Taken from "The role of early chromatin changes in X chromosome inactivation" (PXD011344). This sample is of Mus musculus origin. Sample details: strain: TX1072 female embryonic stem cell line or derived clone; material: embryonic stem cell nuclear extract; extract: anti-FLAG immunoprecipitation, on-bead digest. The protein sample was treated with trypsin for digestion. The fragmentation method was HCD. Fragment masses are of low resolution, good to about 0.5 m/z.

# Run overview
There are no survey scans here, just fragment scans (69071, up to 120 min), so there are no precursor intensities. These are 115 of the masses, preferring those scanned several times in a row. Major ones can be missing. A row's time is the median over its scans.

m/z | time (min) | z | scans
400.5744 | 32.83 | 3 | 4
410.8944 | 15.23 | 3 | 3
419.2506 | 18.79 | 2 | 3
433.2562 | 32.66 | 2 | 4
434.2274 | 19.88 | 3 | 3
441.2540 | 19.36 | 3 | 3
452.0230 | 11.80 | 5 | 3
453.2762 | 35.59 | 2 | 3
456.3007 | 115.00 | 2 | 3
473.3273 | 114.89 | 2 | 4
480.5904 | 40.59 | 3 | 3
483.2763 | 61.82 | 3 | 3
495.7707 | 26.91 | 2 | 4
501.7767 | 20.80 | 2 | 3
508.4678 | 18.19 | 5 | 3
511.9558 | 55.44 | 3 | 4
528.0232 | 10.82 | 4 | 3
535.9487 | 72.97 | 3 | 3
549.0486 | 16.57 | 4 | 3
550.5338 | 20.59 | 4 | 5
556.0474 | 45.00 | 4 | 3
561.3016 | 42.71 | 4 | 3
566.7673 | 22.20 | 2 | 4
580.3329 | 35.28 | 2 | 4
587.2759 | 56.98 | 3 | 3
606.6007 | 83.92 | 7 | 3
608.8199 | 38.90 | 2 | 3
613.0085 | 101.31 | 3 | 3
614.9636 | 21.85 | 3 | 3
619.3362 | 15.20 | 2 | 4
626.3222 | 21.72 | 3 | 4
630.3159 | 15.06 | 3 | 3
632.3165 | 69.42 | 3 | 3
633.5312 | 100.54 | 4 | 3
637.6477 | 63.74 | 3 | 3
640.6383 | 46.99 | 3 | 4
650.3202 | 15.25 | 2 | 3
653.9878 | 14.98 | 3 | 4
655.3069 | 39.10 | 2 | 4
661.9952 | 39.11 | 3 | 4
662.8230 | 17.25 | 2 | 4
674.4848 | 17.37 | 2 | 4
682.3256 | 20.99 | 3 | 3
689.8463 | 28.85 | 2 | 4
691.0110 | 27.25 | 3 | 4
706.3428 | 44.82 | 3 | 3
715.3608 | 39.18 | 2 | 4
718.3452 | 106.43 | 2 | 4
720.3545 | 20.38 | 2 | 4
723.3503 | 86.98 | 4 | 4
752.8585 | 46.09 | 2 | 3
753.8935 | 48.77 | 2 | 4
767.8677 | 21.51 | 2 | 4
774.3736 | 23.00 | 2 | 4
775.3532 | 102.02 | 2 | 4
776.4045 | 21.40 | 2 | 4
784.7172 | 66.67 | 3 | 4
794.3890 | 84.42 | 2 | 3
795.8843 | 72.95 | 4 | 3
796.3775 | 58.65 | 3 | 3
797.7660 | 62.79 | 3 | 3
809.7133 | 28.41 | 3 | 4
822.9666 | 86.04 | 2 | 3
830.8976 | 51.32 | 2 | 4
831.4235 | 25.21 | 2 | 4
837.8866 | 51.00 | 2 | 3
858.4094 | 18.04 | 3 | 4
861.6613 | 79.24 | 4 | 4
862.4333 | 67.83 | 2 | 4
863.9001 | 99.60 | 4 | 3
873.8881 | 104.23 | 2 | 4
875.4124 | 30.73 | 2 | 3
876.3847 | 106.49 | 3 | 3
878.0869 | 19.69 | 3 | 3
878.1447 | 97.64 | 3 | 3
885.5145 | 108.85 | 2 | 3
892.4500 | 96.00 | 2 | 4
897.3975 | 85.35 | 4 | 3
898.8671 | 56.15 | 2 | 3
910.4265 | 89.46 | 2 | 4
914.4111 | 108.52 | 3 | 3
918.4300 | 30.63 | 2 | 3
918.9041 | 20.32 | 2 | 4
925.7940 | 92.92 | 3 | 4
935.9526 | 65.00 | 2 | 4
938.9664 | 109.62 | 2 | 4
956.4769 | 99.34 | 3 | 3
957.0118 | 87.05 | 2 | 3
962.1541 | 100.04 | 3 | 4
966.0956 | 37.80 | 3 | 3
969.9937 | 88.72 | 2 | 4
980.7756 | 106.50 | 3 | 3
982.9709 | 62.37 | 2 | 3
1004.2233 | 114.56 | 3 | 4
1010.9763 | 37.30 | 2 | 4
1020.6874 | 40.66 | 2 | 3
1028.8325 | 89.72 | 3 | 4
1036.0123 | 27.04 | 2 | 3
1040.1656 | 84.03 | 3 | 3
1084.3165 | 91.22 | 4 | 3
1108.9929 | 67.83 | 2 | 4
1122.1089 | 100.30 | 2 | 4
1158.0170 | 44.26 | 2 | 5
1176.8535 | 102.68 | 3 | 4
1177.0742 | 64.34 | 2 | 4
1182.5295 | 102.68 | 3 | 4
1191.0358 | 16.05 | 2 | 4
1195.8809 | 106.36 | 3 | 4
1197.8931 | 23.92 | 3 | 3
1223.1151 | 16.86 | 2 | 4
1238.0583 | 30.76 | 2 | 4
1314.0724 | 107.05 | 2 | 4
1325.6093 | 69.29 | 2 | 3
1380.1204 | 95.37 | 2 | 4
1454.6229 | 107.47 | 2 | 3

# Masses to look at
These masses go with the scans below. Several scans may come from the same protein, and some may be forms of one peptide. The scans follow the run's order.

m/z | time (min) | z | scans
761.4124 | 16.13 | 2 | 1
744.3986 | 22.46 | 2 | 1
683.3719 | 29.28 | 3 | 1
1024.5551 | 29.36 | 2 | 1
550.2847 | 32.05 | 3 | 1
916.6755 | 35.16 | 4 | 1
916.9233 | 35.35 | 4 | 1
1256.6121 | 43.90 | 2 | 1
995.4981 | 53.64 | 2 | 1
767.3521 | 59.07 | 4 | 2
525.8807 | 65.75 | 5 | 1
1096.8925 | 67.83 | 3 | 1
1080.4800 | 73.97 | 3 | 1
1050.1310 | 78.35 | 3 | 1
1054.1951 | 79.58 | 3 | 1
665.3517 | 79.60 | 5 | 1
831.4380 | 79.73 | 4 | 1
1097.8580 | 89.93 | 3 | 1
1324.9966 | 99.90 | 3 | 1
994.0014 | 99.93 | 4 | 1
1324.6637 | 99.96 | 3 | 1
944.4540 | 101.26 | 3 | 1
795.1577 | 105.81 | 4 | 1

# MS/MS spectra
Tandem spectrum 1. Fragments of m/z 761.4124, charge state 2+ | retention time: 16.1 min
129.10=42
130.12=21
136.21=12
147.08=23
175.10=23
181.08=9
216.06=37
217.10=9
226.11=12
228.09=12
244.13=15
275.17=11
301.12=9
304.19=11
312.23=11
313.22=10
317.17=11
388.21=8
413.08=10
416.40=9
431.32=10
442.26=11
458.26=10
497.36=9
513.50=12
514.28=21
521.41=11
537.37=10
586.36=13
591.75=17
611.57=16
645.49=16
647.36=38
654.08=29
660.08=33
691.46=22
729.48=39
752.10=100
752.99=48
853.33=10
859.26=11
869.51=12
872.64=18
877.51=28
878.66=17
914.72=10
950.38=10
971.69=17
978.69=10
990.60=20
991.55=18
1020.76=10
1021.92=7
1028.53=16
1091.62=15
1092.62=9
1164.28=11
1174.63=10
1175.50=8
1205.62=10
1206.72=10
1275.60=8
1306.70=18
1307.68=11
Interpreted peaks: [(129.10, "y1-H2O"), (147.08, "y1"), (216.06, "b2"), (275.17, "y2"), (317.17, "b3"), (431.32, "b4"), (514.28, "b5-H2O"), (586.36, "y5-H2O"), (654.08, "y12++"), (691.46, "y6"), (752.10, "precursor-H2O++"), (877.51, "y8"), (878.66, "y8 M+1"), (990.60, "y9"), (1091.62, "y10"), (1092.62, "y10 M+1"), (1205.62, "y11"), (1306.70, "y12"), (1307.68, "y12 M+1")]
Proposed peptide: SQTNTLSVSLTDKK (almost certain, 99%)
Source protein: Outer kinetochore KNL1 complex subunit KNL1 (Knl1, Q66JQ7)

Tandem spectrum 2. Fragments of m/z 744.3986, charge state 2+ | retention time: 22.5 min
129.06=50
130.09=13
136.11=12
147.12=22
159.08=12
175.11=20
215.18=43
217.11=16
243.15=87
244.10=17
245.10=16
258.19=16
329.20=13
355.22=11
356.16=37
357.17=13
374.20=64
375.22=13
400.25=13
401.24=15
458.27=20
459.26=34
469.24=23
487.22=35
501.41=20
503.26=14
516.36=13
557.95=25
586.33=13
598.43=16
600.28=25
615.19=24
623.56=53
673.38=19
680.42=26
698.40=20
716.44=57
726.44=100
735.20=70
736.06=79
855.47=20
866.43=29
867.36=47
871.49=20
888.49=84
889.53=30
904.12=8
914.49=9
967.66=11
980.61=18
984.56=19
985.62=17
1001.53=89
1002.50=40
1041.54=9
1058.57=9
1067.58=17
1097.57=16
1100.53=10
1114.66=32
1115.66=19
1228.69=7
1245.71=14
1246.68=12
Interpreted peaks: [(129.06, "y1-H2O"), (147.12, "y1"), (215.18, "a2"), (243.15, "b2"), (258.19, "y2-NH3"), (356.16, "b3-H2O"), (357.17, "b3-H2O M+1"), (374.20, "b3"), (375.22, "b3 M+1"), (459.26, "a4"), (469.24, "b4-H2O"), (487.22, "b4"), (501.41, "y8++"), (503.26, "y4"), (557.95, "y9++"), (600.28, "b5"), (623.56, "y10++"), (735.20, "precursor-H2O++"), (888.49, "y7"), (889.53, "y7 M+1"), (984.56, "y8-NH3"), (1001.53, "y8"), (1002.50, "y8 M+1"), (1097.57, "y9-NH3"), (1114.66, "y9"), (1115.66, "y9 M+1"), (1228.69, "y10-NH3"), (1245.71, "y10"), (1246.68, "y10 M+1")]
Proposed peptide: ELMILKEQNNQK (almost certain, 99%)
Source protein: Liprin-alpha 1 (Ppfia1, B8QI33)

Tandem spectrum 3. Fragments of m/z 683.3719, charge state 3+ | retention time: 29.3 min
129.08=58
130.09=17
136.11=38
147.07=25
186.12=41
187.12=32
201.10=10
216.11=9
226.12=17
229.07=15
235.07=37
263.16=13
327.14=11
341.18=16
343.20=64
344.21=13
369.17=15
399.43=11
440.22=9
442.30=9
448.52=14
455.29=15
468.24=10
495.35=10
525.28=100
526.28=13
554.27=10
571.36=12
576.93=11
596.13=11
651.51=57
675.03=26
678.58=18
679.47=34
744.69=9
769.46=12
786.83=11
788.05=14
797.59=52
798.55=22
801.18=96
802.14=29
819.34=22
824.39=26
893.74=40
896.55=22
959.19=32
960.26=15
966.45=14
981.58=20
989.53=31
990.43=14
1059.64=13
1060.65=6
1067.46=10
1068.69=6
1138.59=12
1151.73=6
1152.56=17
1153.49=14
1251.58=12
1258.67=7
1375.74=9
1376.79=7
Interpreted peaks: [(129.08, "y1-H2O"), (136.11, "imm Y"), (147.07, "y1"), (235.07, "a2"), (263.16, "b2"), (343.20, "y3"), (399.43, "y7++"), (442.30, "y4"), (495.35, "b10++"), (576.93, "b11++"), (679.47, "y13-H2O++"), (797.59, "y7"), (798.55, "y7 M+1"), (801.18, "y15++"), (893.74, "y17++"), (896.55, "y8"), (959.19, "y18++"), (989.53, "b10"), (990.43, "b10 M+1"), (1059.64, "y9"), (1060.65, "y9 M+1"), (1152.56, "b11"), (1153.49, "b11 M+1"), (1251.58, "b12"), (1375.74, "y13"), (1376.79, "y13 M+1")]
Proposed peptide: MMGKPQTSGAYVLNKVPVK (almost certain, 99%)
Source protein: RNA-binding protein 27 (Rbm27, Q5SFM8)

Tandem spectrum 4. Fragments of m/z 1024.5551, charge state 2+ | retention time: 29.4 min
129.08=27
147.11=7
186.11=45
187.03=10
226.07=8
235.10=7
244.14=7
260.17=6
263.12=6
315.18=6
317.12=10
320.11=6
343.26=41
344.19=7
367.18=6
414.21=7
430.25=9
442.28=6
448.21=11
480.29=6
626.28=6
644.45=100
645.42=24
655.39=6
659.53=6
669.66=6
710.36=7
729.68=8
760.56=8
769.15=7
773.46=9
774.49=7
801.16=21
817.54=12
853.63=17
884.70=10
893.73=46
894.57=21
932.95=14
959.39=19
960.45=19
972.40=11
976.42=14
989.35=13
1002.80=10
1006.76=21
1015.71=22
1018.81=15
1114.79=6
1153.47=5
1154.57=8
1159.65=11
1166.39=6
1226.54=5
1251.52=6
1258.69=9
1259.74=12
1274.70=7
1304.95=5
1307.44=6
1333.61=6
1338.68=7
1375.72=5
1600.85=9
Same neutral mass as scan 3, at another charge and at about the same time. Recurring here: scan 3's b12, y1, y3, y4, y13, y15++, y17++ and y18++.
Interpreted peaks: [(129.08, "y1-H2O"), (147.11, "y1"), (235.10, "a2"), (263.12, "b2"), (320.11, "b3"), (343.26, "y3"), (430.25, "b4-H2O"), (442.28, "y4"), (448.21, "b4"), (626.28, "b12++"), (655.39, "b6-H2O"), (801.16, "y15++"), (853.63, "b16++"), (884.70, "y17-H2O++"), (893.73, "y17++"), (959.39, "y18++"), (972.40, "b10-NH3"), (989.35, "b10"), (1015.71, "precursor-H2O++"), (1251.52, "b12"), (1274.70, "y12"), (1375.72, "y13"), (1600.85, "y15")]
Proposed peptide: MMGKPQTSGAYVLNKVPVK (almost certain, 99%)
Source protein: RNA-binding protein 27 (Rbm27, Q5SFM8)

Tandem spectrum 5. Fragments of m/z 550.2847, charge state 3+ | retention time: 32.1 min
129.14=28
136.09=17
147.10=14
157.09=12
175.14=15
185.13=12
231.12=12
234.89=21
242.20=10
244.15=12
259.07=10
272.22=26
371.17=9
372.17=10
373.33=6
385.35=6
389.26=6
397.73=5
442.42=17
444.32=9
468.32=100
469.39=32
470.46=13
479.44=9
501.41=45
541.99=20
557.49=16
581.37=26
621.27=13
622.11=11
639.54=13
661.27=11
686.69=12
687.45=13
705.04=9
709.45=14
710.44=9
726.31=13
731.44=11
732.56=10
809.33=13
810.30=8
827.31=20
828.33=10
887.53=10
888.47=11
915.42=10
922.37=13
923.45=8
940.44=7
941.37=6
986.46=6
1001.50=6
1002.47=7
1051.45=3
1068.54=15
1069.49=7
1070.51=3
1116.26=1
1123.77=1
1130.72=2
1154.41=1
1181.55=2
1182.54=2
Interpreted peaks: [(157.09, "y1-H2O"), (175.14, "y1"), (234.89, "y4++"), (244.15, "b2"), (272.22, "y2"), (468.32, "y4"), (469.39, "y4 M+1"), (581.37, "y5"), (709.45, "y6"), (809.33, "b8-H2O"), (827.31, "b8"), (828.33, "b8 M+1"), (940.44, "b9"), (1051.45, "b10-NH3"), (1068.54, "b10"), (1069.49, "b10 M+1"), (1181.55, "b11")]
Proposed peptide: NENSHSASIQLPVPR (almost certain, 99%)
Source protein: Treslin (Ticrr, Q8BQ33)

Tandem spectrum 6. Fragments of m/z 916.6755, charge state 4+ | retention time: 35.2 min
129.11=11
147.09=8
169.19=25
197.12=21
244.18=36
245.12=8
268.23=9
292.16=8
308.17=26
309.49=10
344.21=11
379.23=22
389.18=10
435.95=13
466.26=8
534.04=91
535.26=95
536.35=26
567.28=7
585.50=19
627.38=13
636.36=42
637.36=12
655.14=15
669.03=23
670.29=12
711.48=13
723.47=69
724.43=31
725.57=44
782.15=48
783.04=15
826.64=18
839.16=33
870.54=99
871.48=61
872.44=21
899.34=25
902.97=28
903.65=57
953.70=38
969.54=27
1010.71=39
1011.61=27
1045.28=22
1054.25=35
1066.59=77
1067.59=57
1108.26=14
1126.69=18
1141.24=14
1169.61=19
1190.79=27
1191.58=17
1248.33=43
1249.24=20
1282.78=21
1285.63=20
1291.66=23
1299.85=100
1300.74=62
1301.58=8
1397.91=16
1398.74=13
Interpreted peaks: [(129.11, "y1-H2O"), (147.09, "y1"), (244.18, "y2"), (268.23, "y5++"), (308.17, "b3"), (379.23, "b4"), (435.95, "y8++"), (466.26, "b5"), (534.04, "y10++"), (535.26, "y5"), (536.35, "y5 M+1"), (567.28, "b6"), (585.50, "y11++"), (636.36, "y6"), (637.36, "y6 M+1"), (655.14, "b19+++"), (669.03, "b13++"), (723.47, "y7"), (724.43, "y7 M+1"), (725.57, "b14++"), (782.15, "b15++"), (839.16, "b16++"), (870.54, "y8"), (871.48, "y8 M+1"), (899.34, "b27+++"), (902.97, "b17++"), (953.70, "b18++"), (969.54, "y9"), (1010.71, "b20++"), (1054.25, "b21++"), (1066.59, "y10"), (1067.59, "y10 M+1"), (1108.26, "y22++"), (1169.61, "y11"), (1190.79, "b24++"), (1248.33, "b25++"), (1299.85, "b26++"), (1397.91, "b28++")]
Proposed peptide: LGHASTNQSDTSHLLNQTGGSSGEDCPVFSTPGHPK (almost certain, 99%)
Source protein: RNA-binding protein 27 (Rbm27, Q5SFM8)

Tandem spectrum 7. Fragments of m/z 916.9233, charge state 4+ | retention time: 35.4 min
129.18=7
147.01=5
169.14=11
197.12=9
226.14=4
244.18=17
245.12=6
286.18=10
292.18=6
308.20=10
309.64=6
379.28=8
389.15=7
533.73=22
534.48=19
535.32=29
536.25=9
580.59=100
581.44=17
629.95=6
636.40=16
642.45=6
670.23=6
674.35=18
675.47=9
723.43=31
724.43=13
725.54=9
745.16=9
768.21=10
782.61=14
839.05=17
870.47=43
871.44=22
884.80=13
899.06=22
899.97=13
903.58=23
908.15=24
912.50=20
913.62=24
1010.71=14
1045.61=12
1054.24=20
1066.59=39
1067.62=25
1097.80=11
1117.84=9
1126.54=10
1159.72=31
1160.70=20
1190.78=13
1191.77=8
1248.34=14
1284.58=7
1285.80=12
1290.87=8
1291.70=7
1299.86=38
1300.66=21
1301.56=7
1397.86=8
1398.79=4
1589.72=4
Interpreted peaks: [(129.18, "y1-H2O"), (147.01, "y1"), (226.14, "y2-H2O"), (244.18, "y2"), (308.20, "b3"), (379.28, "b4"), (533.73, "y10++"), (535.32, "y5"), (536.25, "y5 M+1"), (636.40, "y6"), (674.35, "b20+++"), (723.43, "y7"), (724.43, "y7 M+1"), (839.05, "b16++"), (870.47, "y8"), (871.44, "y8 M+1"), (899.06, "b27+++"), (912.50, "precursor-H2O++++"), (1010.71, "b20++"), (1054.24, "b21++"), (1066.59, "y10"), (1067.62, "y10 M+1"), (1097.80, "b22++"), (1190.78, "b24++"), (1248.34, "b25++"), (1284.58, "y12"), (1299.86, "b26++"), (1397.86, "b28++")]
Proposed peptide: LGHASTNQSDTSHLLNQTGGSSGEDCPVFSTPGHPK selected as M+1 (less likely, 20%) / LGHASTN[+0.9840]QSDTSHLLNQTGGSSGEDCPVFSTPGHPK (less likely, 20%) / LGHASTNQ[+0.9840]SDTSHLLNQTGGSSGEDCPVFSTPGHPK (less likely, 20%) / LGHASTNQSDTSHLLNQ[+0.9840]TGGSSGEDCPVFSTPGHPK (less likely, 10%)
Source protein: RNA-binding protein 27 (Rbm27, Q5SFM8), if the peptide is right

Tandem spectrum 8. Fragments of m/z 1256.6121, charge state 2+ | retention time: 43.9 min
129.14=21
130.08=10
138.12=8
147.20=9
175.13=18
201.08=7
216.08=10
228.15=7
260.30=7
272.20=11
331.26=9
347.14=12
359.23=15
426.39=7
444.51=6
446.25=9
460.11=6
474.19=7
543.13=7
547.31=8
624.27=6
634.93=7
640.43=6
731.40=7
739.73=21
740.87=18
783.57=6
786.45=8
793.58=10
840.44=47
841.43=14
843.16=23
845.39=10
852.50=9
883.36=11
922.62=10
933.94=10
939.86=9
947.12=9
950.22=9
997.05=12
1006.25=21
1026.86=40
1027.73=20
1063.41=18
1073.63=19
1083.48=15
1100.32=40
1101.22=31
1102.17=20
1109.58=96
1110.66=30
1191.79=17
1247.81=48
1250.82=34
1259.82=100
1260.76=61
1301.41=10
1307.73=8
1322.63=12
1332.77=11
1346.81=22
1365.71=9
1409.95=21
Interpreted peaks: [(129.14, "y1-H2O"), (147.20, "y1"), (216.08, "b2"), (260.30, "y2"), (347.14, "b3"), (359.23, "y3"), (460.11, "b4"), (474.19, "y4"), (547.31, "b5"), (731.40, "y14++"), (939.86, "y19++"), (1026.86, "y21++"), (1083.48, "y22++"), (1247.81, "precursor-H2O++"), (1322.63, "b13"), (1346.81, "y13")]
Proposed peptide: TNMLSSSTASADRPSSTGSSLDVLK (almost certain, 99%)
Source protein: Spindle and centriole-associated protein 1 (Spice1, Q8C804)

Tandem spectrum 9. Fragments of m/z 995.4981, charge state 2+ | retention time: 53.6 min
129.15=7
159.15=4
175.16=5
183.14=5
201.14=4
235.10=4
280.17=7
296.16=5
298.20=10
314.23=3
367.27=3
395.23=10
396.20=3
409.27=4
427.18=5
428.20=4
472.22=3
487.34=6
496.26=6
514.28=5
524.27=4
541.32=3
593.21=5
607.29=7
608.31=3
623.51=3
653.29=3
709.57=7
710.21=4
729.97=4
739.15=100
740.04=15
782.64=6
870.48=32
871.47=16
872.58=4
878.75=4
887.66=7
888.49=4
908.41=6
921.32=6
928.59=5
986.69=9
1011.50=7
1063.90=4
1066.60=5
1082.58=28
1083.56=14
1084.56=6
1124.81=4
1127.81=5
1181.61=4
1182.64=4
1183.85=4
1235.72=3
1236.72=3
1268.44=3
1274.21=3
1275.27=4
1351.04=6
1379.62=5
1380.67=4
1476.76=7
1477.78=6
Interpreted peaks: [(175.16, "y1"), (296.16, "b3-H2O"), (314.23, "b3"), (409.27, "b4-H2O"), (427.18, "b4"), (487.34, "y5"), (496.26, "b5-H2O"), (514.28, "b5"), (739.15, "y16++"), (870.48, "y10"), (871.47, "y10 M+1"), (887.66, "y19++"), (908.41, "b9"), (986.69, "precursor-H2O++"), (1082.58, "y12"), (1083.56, "y12 M+1"), (1181.61, "y13"), (1379.62, "y15"), (1380.67, "y15 M+1"), (1476.76, "y16"), (1477.78, "y16 M+1")]
Proposed peptide: ESPLSPPTVPDPGGATPGSAR (almost certain, 99%)
Source protein: Centrosomal protein of 170 kDa protein B (Cep170b, Q80U49)

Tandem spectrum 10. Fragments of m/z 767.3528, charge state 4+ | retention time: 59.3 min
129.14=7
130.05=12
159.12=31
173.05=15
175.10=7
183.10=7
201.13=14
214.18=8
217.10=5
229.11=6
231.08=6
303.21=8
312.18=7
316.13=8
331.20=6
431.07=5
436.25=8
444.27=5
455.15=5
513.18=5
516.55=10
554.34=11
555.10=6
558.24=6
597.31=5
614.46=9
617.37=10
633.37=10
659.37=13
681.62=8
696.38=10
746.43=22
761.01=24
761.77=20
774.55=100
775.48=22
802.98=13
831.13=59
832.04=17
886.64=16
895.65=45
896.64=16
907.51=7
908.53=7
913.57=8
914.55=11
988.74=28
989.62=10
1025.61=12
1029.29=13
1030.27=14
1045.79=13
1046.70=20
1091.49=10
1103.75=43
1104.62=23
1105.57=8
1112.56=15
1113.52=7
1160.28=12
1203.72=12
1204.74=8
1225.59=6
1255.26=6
Interpreted peaks: no ion series assigned
Proposed peptide: no confident match

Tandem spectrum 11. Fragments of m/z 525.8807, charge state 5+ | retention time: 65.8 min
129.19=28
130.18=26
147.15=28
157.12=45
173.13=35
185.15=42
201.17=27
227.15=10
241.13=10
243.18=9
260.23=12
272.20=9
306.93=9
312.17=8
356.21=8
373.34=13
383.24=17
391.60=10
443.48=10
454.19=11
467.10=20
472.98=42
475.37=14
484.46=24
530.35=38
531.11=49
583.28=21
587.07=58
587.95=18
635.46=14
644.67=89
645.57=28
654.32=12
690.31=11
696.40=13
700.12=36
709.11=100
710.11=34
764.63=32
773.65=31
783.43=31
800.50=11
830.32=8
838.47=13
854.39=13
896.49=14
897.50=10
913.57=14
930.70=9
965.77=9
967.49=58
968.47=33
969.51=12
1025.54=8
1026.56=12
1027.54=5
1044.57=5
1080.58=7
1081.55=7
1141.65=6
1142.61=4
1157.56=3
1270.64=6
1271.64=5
Interpreted peaks: [(129.19, "y1-H2O"), (147.15, "y1"), (157.12, "a2"), (185.15, "b2"), (243.18, "y2-NH3"), (260.23, "y2"), (272.20, "b3"), (356.21, "y3-NH3"), (373.34, "y3"), (454.19, "b5-H2O"), (472.98, "y8++ or y12+++"), (484.46, "b10++"), (530.35, "y9++"), (587.07, "y10++"), (696.40, "b7"), (709.11, "y12++"), (773.65, "y13++"), (830.32, "y14++"), (838.47, "b9"), (965.77, "y17++"), (967.49, "b10"), (968.47, "b10 M+1"), (1080.58, "b11"), (1270.64, "y11-NH3"), (1271.64, "y11-NH3 M+1")]
Proposed peptide: LASLSSHAAELEEDLDTARKDLIK (almost certain, 99%)
Source protein: Liprin-alpha 1 (Ppfia1, B8QI33)

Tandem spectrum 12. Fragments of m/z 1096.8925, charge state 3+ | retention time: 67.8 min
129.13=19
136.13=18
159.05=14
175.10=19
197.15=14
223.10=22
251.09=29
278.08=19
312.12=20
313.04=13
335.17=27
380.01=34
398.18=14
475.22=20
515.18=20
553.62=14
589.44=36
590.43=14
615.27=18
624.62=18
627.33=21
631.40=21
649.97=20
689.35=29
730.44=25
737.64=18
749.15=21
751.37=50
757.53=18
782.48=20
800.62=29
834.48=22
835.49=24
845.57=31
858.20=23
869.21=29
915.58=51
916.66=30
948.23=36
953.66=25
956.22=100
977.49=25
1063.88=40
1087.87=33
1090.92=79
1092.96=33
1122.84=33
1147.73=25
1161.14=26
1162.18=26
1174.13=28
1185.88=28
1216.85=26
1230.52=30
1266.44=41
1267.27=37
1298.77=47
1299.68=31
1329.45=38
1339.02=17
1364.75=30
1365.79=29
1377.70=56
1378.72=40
Interpreted peaks: [(129.13, "a1 or y1-H2O"), (136.13, "imm Y"), (312.12, "b6++"), (398.18, "b3"), (515.18, "y9++"), (589.44, "b11++"), (631.40, "y5"), (689.35, "b13++"), (730.44, "y6"), (751.37, "b7"), (800.62, "y14++"), (858.20, "y15++"), (915.58, "y8"), (916.66, "y8 M+1"), (956.22, "y17++"), (977.49, "b9"), (1090.92, "precursor-H2O+++"), (1329.45, "b25++"), (1377.70, "b13"), (1378.72, "b13 M+1")]
Proposed peptide: RIQAGPQPEEAAEPVDFSSSYLGQVLNTRK selected as M+1 (almost certain, 99%)
Source protein: Spindle and centriole-associated protein 1 (Spice1, Q8C804)

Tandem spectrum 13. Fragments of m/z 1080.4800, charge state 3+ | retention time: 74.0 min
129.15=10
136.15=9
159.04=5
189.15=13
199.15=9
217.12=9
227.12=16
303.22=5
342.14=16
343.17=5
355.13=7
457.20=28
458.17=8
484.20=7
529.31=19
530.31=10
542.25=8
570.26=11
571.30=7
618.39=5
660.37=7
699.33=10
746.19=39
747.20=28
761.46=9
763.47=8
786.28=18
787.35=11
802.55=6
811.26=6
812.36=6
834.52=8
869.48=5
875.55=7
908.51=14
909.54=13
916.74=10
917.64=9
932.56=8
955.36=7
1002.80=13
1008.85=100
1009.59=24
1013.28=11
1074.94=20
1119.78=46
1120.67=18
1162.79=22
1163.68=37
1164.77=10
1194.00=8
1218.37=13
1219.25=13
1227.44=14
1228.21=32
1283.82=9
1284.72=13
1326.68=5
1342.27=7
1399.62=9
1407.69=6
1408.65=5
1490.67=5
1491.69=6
Interpreted peaks: no ion series assigned
Proposed peptide: no peptide assigned

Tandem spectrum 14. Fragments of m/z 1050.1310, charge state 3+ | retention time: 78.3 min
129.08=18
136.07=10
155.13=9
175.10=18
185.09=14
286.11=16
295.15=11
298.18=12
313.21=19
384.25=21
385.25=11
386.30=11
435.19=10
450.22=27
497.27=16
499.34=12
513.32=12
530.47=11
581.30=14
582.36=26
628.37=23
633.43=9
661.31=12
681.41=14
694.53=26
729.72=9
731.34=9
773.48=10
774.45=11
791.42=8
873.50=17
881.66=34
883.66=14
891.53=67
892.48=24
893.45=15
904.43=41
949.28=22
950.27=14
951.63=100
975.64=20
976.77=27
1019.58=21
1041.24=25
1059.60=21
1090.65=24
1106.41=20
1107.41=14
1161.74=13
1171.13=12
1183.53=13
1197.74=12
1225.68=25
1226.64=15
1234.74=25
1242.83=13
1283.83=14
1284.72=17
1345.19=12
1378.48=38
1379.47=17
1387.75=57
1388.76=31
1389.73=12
Interpreted peaks: [(175.10, "y1"), (450.22, "b5"), (530.47, "y9++"), (581.30, "b6"), (661.31, "y5"), (774.45, "y6"), (791.42, "b8-NH3"), (873.50, "y7"), (975.64, "y27+++"), (1059.60, "y9"), (1171.13, "y21++"), (1284.72, "y23++"), (1378.48, "y25++")]
Proposed peptide: [-17.0265]-QLAPGMVQQMQSVCSDCNGEGEVINEKDR (highly likely, 90%)
Source protein: DnaJ homolog subfamily A member 2 (Dnaja2, Q9QYJ0)

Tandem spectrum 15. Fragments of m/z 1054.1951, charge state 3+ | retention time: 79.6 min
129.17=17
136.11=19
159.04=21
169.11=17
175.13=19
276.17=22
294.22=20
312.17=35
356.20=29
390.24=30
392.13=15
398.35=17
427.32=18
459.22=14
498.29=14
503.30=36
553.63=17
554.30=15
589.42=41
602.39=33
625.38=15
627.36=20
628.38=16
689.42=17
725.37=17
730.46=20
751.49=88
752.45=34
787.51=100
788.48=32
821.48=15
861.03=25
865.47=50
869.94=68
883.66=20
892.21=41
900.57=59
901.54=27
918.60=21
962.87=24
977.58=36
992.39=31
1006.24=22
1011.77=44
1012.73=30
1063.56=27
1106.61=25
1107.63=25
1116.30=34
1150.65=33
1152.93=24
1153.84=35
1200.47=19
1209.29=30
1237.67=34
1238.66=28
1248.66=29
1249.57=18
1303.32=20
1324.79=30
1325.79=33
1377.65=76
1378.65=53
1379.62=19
Interpreted peaks: [(129.17, "a1"), (136.11, "imm Y"), (175.13, "y1"), (276.17, "y2"), (312.17, "b6++"), (390.24, "y3"), (398.35, "b3"), (503.30, "y4"), (589.42, "b11++"), (602.39, "y5"), (689.42, "b13++"), (730.46, "y6"), (751.49, "b7"), (752.45, "b7 M+1"), (787.51, "y7"), (788.48, "y7 M+1"), (892.21, "y16++"), (900.57, "y8"), (901.54, "y8 M+1"), (918.60, "b17++"), (977.58, "b9"), (992.39, "y18++"), (1063.56, "y9"), (1106.61, "b10"), (1150.65, "y10"), (1237.67, "y11"), (1238.66, "y11 M+1"), (1248.66, "b12"), (1249.57, "b12 M+1"), (1324.79, "y12"), (1377.65, "b13"), (1378.65, "b13 M+1")]
Proposed peptide: RIQAGPQPEEAAEPVDFSSSYLGQVLNTR selected as M+1 (highly likely, 90%)
Source protein: Spindle and centriole-associated protein 1 (Spice1, Q8C804)

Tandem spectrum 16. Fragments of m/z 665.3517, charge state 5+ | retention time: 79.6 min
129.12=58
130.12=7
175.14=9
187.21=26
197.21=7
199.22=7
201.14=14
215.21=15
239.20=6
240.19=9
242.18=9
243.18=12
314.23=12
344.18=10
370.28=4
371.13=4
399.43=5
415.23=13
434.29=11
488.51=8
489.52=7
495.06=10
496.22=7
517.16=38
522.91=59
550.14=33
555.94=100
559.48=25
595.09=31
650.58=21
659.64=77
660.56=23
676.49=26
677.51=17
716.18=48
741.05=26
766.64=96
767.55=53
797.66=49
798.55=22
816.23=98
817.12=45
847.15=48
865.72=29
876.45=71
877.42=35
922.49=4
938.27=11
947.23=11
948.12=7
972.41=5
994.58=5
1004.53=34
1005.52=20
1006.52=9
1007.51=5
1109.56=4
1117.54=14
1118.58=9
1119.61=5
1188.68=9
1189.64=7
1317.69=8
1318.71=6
Interpreted peaks: [(129.12, "b2++"), (175.14, "y1"), (239.20, "b2-H2O"), (240.19, "b2-NH3"), (370.28, "b3"), (434.29, "y3"), (559.48, "y9++"), (595.09, "y10++"), (659.64, "y11++"), (676.49, "y5"), (716.18, "y12++"), (741.05, "b12++"), (766.64, "y13++"), (797.66, "b13++"), (816.23, "y14++"), (847.15, "b14++"), (865.72, "y15++ or y22+++"), (876.45, "y7"), (877.42, "y7 M+1"), (922.49, "y16++"), (938.27, "b16-H2O++"), (947.23, "b16++"), (994.58, "b8"), (1004.53, "y8"), (1005.52, "y8 M+1"), (1109.56, "b9"), (1117.54, "y9"), (1118.58, "y9 M+1"), (1188.68, "y10"), (1189.64, "y10 M+1"), (1317.69, "y11"), (1318.71, "y11 M+1")]
Proposed peptide: KQLEETQHDKDQLVVTIEALKAELEQMR (almost certain, 99%)
Source protein: Liprin-alpha 1 (Ppfia1, B8QI33)

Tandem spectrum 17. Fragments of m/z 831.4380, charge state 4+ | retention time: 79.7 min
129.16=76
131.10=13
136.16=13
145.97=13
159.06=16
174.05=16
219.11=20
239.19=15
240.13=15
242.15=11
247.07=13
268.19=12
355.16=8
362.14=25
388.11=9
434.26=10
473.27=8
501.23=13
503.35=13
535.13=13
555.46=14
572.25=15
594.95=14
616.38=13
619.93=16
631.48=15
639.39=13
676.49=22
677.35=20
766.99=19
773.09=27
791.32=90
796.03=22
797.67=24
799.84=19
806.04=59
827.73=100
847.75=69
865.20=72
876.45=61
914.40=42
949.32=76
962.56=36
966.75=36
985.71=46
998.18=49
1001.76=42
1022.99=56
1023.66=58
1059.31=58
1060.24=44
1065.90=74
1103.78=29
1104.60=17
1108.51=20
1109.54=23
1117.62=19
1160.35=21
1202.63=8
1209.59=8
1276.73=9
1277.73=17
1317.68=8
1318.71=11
The same neutral mass as scan 16, at another charge and at about the same time. Recurring here: scan 16's b9, b13++, y3, y5, y7, y9, y10++ and y11.
Interpreted peaks: [(129.16, "b2++"), (239.19, "b2-H2O"), (240.13, "b2-NH3"), (434.26, "y3"), (555.46, "b9++"), (594.95, "y10++"), (676.49, "y5"), (797.67, "b13++"), (876.45, "y7"), (1022.99, "y26+++"), (1059.31, "b18-H2O++"), (1065.90, "y27+++"), (1103.78, "b19++"), (1109.54, "b9"), (1117.62, "y9"), (1160.35, "b20++"), (1209.59, "a10"), (1317.68, "y11")]
Proposed peptide: KQLEETQHDKDQLVVTIEALKAELEQMR (highly likely, 90%)
Source protein: Liprin-alpha 1 (Ppfia1, B8QI33)

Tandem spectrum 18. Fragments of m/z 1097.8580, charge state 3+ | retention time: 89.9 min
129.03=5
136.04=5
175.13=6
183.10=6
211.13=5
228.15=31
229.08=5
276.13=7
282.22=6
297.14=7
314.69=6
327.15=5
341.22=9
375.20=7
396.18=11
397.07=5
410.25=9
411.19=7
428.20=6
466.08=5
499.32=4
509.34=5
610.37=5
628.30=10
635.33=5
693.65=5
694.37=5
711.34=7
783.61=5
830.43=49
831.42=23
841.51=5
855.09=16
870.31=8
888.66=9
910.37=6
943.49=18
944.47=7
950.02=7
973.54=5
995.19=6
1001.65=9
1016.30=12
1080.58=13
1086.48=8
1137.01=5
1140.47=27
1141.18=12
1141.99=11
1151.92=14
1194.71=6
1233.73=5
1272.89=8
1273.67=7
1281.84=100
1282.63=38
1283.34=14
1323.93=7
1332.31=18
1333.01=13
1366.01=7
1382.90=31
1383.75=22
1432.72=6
Interpreted peaks: [(136.04, "imm Y"), (175.13, "y1"), (211.13, "b2-NH3"), (228.15, "b2"), (276.13, "y2"), (341.22, "b3"), (410.25, "b4-H2O"), (428.20, "b4"), (499.32, "a5"), (509.34, "b5-H2O"), (610.37, "b6-H2O"), (628.30, "b6"), (830.43, "y7"), (831.42, "y7 M+1"), (855.09, "y22+++"), (870.31, "y15++"), (943.49, "y8"), (944.47, "y8 M+1"), (1001.65, "y17++"), (1016.30, "y27-H2O+++"), (1080.58, "y9"), (1151.92, "y20++"), (1233.73, "y21++"), (1281.84, "y22++"), (1333.01, "y23++"), (1382.90, "y24++"), (1432.72, "y25++")]
Proposed peptide: LNLSVTTPYN[+0.9840]ADFDGDEMNLHLPQSLETR (more likely than not, 65%) / LNLSVTTPYNADFDGDEMNLHLPQSLETR selected as M+1 (less likely, 20%) / LNLSVTTPYNADFDGDEMN[+0.9840]LHLPQSLETR (less likely, 5%)
Source protein: DNA-directed RNA polymerase II subunit RPB1 (Polr2a, P08775)

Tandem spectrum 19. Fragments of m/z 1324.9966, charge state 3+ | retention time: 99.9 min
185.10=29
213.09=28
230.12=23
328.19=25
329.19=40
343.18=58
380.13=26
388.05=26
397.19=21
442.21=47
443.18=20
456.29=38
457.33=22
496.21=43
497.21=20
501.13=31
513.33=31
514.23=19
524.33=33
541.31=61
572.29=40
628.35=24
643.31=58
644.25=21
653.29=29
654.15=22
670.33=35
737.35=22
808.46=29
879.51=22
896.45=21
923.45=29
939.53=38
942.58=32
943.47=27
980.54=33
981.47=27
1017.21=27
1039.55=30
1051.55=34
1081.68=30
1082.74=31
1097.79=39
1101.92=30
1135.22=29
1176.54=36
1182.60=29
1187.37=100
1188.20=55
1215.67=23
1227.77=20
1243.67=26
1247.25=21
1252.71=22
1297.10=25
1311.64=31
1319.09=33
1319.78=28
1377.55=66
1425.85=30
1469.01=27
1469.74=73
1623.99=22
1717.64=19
Interpreted peaks: [(185.10, "a2"), (213.09, "b2"), (328.19, "b3"), (343.18, "y3"), (442.21, "b4"), (443.18, "b4 M+1"), (456.29, "y4"), (513.33, "a5"), (541.31, "b5"), (653.29, "b6-NH3"), (670.33, "b6"), (923.45, "b9"), (939.53, "y8"), (1101.92, "y30+++"), (1182.60, "a12"), (1187.37, "y20++"), (1215.67, "y10"), (1243.67, "y21-H2O++"), (1252.71, "y21++"), (1319.09, "precursor-H2O+++"), (1425.85, "y25++"), (1469.01, "y26++"), (1469.74, "b15"), (1623.99, "y29++")]
Proposed peptide: LVDNVEGPVISSN[+0.9840]GSMPLMFRGEEVVEFPQEELPVK (more likely than not, 75%) / LVDNVEGPVISSNGSMPLMFRGEEVVEFPQEELPVK selected as M+1 (less likely, 15%)
Source protein: Spindle and centriole-associated protein 1 (Spice1, Q8C804)

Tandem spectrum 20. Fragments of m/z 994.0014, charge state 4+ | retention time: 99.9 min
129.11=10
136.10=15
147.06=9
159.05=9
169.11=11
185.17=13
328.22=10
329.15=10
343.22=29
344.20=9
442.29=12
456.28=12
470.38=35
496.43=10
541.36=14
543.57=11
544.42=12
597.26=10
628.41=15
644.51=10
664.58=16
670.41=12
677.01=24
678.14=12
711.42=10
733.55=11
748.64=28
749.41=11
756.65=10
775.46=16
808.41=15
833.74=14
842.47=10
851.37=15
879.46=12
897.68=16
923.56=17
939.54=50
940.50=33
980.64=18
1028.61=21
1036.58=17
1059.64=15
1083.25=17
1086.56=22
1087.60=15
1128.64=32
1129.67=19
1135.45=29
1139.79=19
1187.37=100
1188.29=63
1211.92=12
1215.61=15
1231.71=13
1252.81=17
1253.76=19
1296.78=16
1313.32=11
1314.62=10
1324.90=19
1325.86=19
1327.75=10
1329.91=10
Interpreted peaks: [(129.11, "y1-H2O"), (147.06, "y1"), (185.17, "a2"), (328.22, "b3"), (343.22, "y3"), (442.29, "b4"), (456.28, "y4"), (470.38, "y8++"), (541.36, "b5"), (670.41, "b6"), (842.47, "y7"), (923.56, "b9"), (939.54, "y8"), (940.50, "y8 M+1"), (1036.58, "b10"), (1086.56, "y9"), (1087.60, "y9 M+1"), (1187.37, "y20++"), (1215.61, "y10"), (1252.81, "y21++"), (1314.62, "y11"), (1324.90, "y23++"), (1329.91, "b25++")]
Proposed peptide: LVDNVEGPVISSNGSMPLMFRGEEVVEFPQEELPVK selected as M+1 (more likely than not, 80%) / LVDNVEGPVISSN[+0.9840]GSMPLMFRGEEVVEFPQEELPVK (less likely, 15%)
Deamidation and a 13C precursor both add about 1 Da.
Source protein: Spindle and centriole-associated protein 1 (Spice1, Q8C804)

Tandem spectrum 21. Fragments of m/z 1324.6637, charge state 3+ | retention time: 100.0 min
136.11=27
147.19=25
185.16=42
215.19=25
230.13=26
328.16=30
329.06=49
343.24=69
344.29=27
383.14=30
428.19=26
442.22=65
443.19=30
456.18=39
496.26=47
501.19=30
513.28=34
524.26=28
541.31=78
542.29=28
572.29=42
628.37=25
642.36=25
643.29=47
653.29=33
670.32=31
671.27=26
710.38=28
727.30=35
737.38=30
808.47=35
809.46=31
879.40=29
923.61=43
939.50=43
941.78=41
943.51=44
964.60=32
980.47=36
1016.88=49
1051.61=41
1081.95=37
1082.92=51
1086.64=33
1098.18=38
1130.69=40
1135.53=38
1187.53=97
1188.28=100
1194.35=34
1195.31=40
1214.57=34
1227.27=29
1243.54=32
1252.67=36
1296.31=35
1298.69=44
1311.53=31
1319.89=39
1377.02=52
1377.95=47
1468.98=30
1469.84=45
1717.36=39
Interpreted peaks: [(147.19, "y1"), (185.16, "a2"), (328.16, "b3"), (343.24, "y3"), (442.22, "b4"), (456.18, "y4"), (524.26, "b5-NH3"), (541.31, "b5"), (542.29, "b5 M+1"), (642.36, "a6"), (653.29, "b6-NH3"), (670.32, "b6"), (710.38, "b7-NH3"), (727.30, "b7"), (923.61, "b9"), (939.50, "y8"), (1081.95, "y18++"), (1082.92, "y29+++"), (1086.64, "y9"), (1187.53, "y20++"), (1252.67, "y21++"), (1296.31, "y22++"), (1468.98, "y26++")]
Proposed peptide: LVDNVEGPVISSNGSMPLMFRGEEVVEFPQEELPVK (highly likely, 90%)
Source protein: Spindle and centriole-associated protein 1 (Spice1, Q8C804)

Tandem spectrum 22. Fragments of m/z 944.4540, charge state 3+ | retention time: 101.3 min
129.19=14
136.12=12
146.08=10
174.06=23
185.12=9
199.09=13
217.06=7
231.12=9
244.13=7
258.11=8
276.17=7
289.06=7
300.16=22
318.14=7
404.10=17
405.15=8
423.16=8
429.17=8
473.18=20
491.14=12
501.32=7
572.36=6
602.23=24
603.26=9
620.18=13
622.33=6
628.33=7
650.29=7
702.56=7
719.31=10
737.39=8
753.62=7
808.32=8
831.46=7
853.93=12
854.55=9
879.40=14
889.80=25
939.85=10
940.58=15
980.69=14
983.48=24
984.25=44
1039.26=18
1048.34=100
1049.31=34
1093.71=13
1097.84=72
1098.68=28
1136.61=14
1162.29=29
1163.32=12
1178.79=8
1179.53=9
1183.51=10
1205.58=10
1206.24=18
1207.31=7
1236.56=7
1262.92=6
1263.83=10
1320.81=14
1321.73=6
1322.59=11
Interpreted peaks: no ion series assigned
Proposed peptide: no confident match

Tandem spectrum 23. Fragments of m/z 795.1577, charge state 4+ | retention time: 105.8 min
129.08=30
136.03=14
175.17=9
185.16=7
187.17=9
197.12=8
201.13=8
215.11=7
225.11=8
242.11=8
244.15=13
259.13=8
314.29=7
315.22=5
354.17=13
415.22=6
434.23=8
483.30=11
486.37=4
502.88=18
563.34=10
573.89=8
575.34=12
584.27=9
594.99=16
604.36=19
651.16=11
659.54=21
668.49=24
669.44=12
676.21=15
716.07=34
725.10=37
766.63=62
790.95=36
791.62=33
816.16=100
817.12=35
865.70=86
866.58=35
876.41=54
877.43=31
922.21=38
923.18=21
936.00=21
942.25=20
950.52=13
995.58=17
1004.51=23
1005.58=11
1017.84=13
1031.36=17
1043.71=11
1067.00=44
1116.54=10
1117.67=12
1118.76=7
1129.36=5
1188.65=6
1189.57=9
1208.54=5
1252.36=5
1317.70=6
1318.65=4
Relative to scan 16, the neutral mass is about 145.12 Da lighter. The peaks in common include scan 16's y9, y10, y10++, y11, y12++, y13++, y14++ and y16++. Moved by the same mass, divided by the ion's charge: scan 16's b3 to 225.11 (b2 here), b12++ to 668.49 (b11++ here), b13++ to 725.10 (b12++ here).
Interpreted peaks: [(175.17, "y1"), (197.12, "a2"), (225.11, "b2"), (242.11, "b4++"), (354.17, "b3"), (434.23, "y3"), (483.30, "b4"), (502.88, "y8++"), (563.34, "y4"), (584.27, "b5"), (594.99, "y10++"), (604.36, "b10++"), (659.54, "y11++ or b11-H2O++"), (668.49, "b11++"), (676.21, "y5"), (716.07, "y12++"), (725.10, "b12++"), (766.63, "y13++"), (790.95, "precursor-H2O++++"), (816.16, "y14++"), (865.70, "y15++ or y22+++"), (876.41, "y7"), (877.43, "y7 M+1"), (922.21, "y16++"), (942.25, "y24+++"), (995.58, "b17++"), (1004.51, "y8"), (1005.58, "y8 M+1"), (1031.36, "b18++"), (1043.71, "y18++"), (1117.67, "y9"), (1118.76, "y9 M+1"), (1188.65, "y10"), (1189.57, "b10-H2O"), (1317.70, "y11")]
Proposed peptide: [-17.0265]-QLEETQHDKDQLVVTIEALKAELEQMR (almost certain, 99%)
Source protein: Liprin-alpha 1 (Ppfia1, B8QI33)

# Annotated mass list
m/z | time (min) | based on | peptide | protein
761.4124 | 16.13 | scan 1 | SQTNTLSVSLTDKK | Knl1
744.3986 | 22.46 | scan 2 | ELMILKEQNNQK | Ppfia1
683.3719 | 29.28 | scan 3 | MMGKPQTSGAYVLNKVPVK | Rbm27
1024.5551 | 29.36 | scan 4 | MMGKPQTSGAYVLNKVPVK | Rbm27
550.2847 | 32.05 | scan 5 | NENSHSASIQLPVPR | Ticrr
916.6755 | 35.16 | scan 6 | LGHASTNQSDTSHLLNQTGGSSGEDCPVFSTPGHPK | Rbm27
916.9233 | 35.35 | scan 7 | LGHASTNQSDTSHLLNQTGGSSGEDCPVFSTPGHPK selected as M+1 (only a guess) | Rbm27, if the peptide is right
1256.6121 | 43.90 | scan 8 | TNMLSSSTASADRPSSTGSSLDVLK | Spice1
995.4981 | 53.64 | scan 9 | ESPLSPPTVPDPGGATPGSAR | Cep170b
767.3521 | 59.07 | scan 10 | unknown | -
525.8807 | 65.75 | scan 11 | LASLSSHAAELEEDLDTARKDLIK | Ppfia1
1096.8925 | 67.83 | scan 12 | RIQAGPQPEEAAEPVDFSSSYLGQVLNTRK selected as M+1 | Spice1
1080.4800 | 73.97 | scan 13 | unknown | -
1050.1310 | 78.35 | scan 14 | [-17.0265]-QLAPGMVQQMQSVCSDCNGEGEVINEKDR | Dnaja2
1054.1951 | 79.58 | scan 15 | RIQAGPQPEEAAEPVDFSSSYLGQVLNTR selected as M+1 | Spice1
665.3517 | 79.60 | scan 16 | KQLEETQHDKDQLVVTIEALKAELEQMR | Ppfia1
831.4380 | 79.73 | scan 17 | KQLEETQHDKDQLVVTIEALKAELEQMR | Ppfia1
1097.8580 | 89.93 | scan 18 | LNLSVTTPYN[+0.9840]ADFDGDEMNLHLPQSLETR (modification uncertain) | Polr2a
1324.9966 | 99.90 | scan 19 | LVDNVEGPVISSN[+0.9840]GSMPLMFRGEEVVEFPQEELPVK (modification uncertain) | Spice1
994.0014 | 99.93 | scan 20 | LVDNVEGPVISSNGSMPLMFRGEEVVEFPQEELPVK selected as M+1 (uncertain) | Spice1
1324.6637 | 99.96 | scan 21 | LVDNVEGPVISSNGSMPLMFRGEEVVEFPQEELPVK | Spice1
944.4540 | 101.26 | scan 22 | unknown | -
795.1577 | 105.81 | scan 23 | [-17.0265]-QLEETQHDKDQLVVTIEALKAELEQMR | Ppfia1

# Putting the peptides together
- Scans 2, 11, 16, 17 and 23: 4 peptides of Liprin-alpha 1 (Ppfia1, B8QI33). These scans cover residues 202-213, 272-295 and 512-539 of its 1267 residues.
- Scans 3, 4 and 6: 2 peptides of RNA-binding protein 27 (Rbm27, Q5SFM8). These scans cover residues 731-749 and 752-787 of its 1060 residues. Scan 7 may belong here too.
- Scans 8, 12, 15, 19, 20 and 21: 4 peptides of Spindle and centriole-associated protein 1 (Spice1, Q8C804). These scans cover residues 262-291, 313-337 and 477-512 of its 860 residues.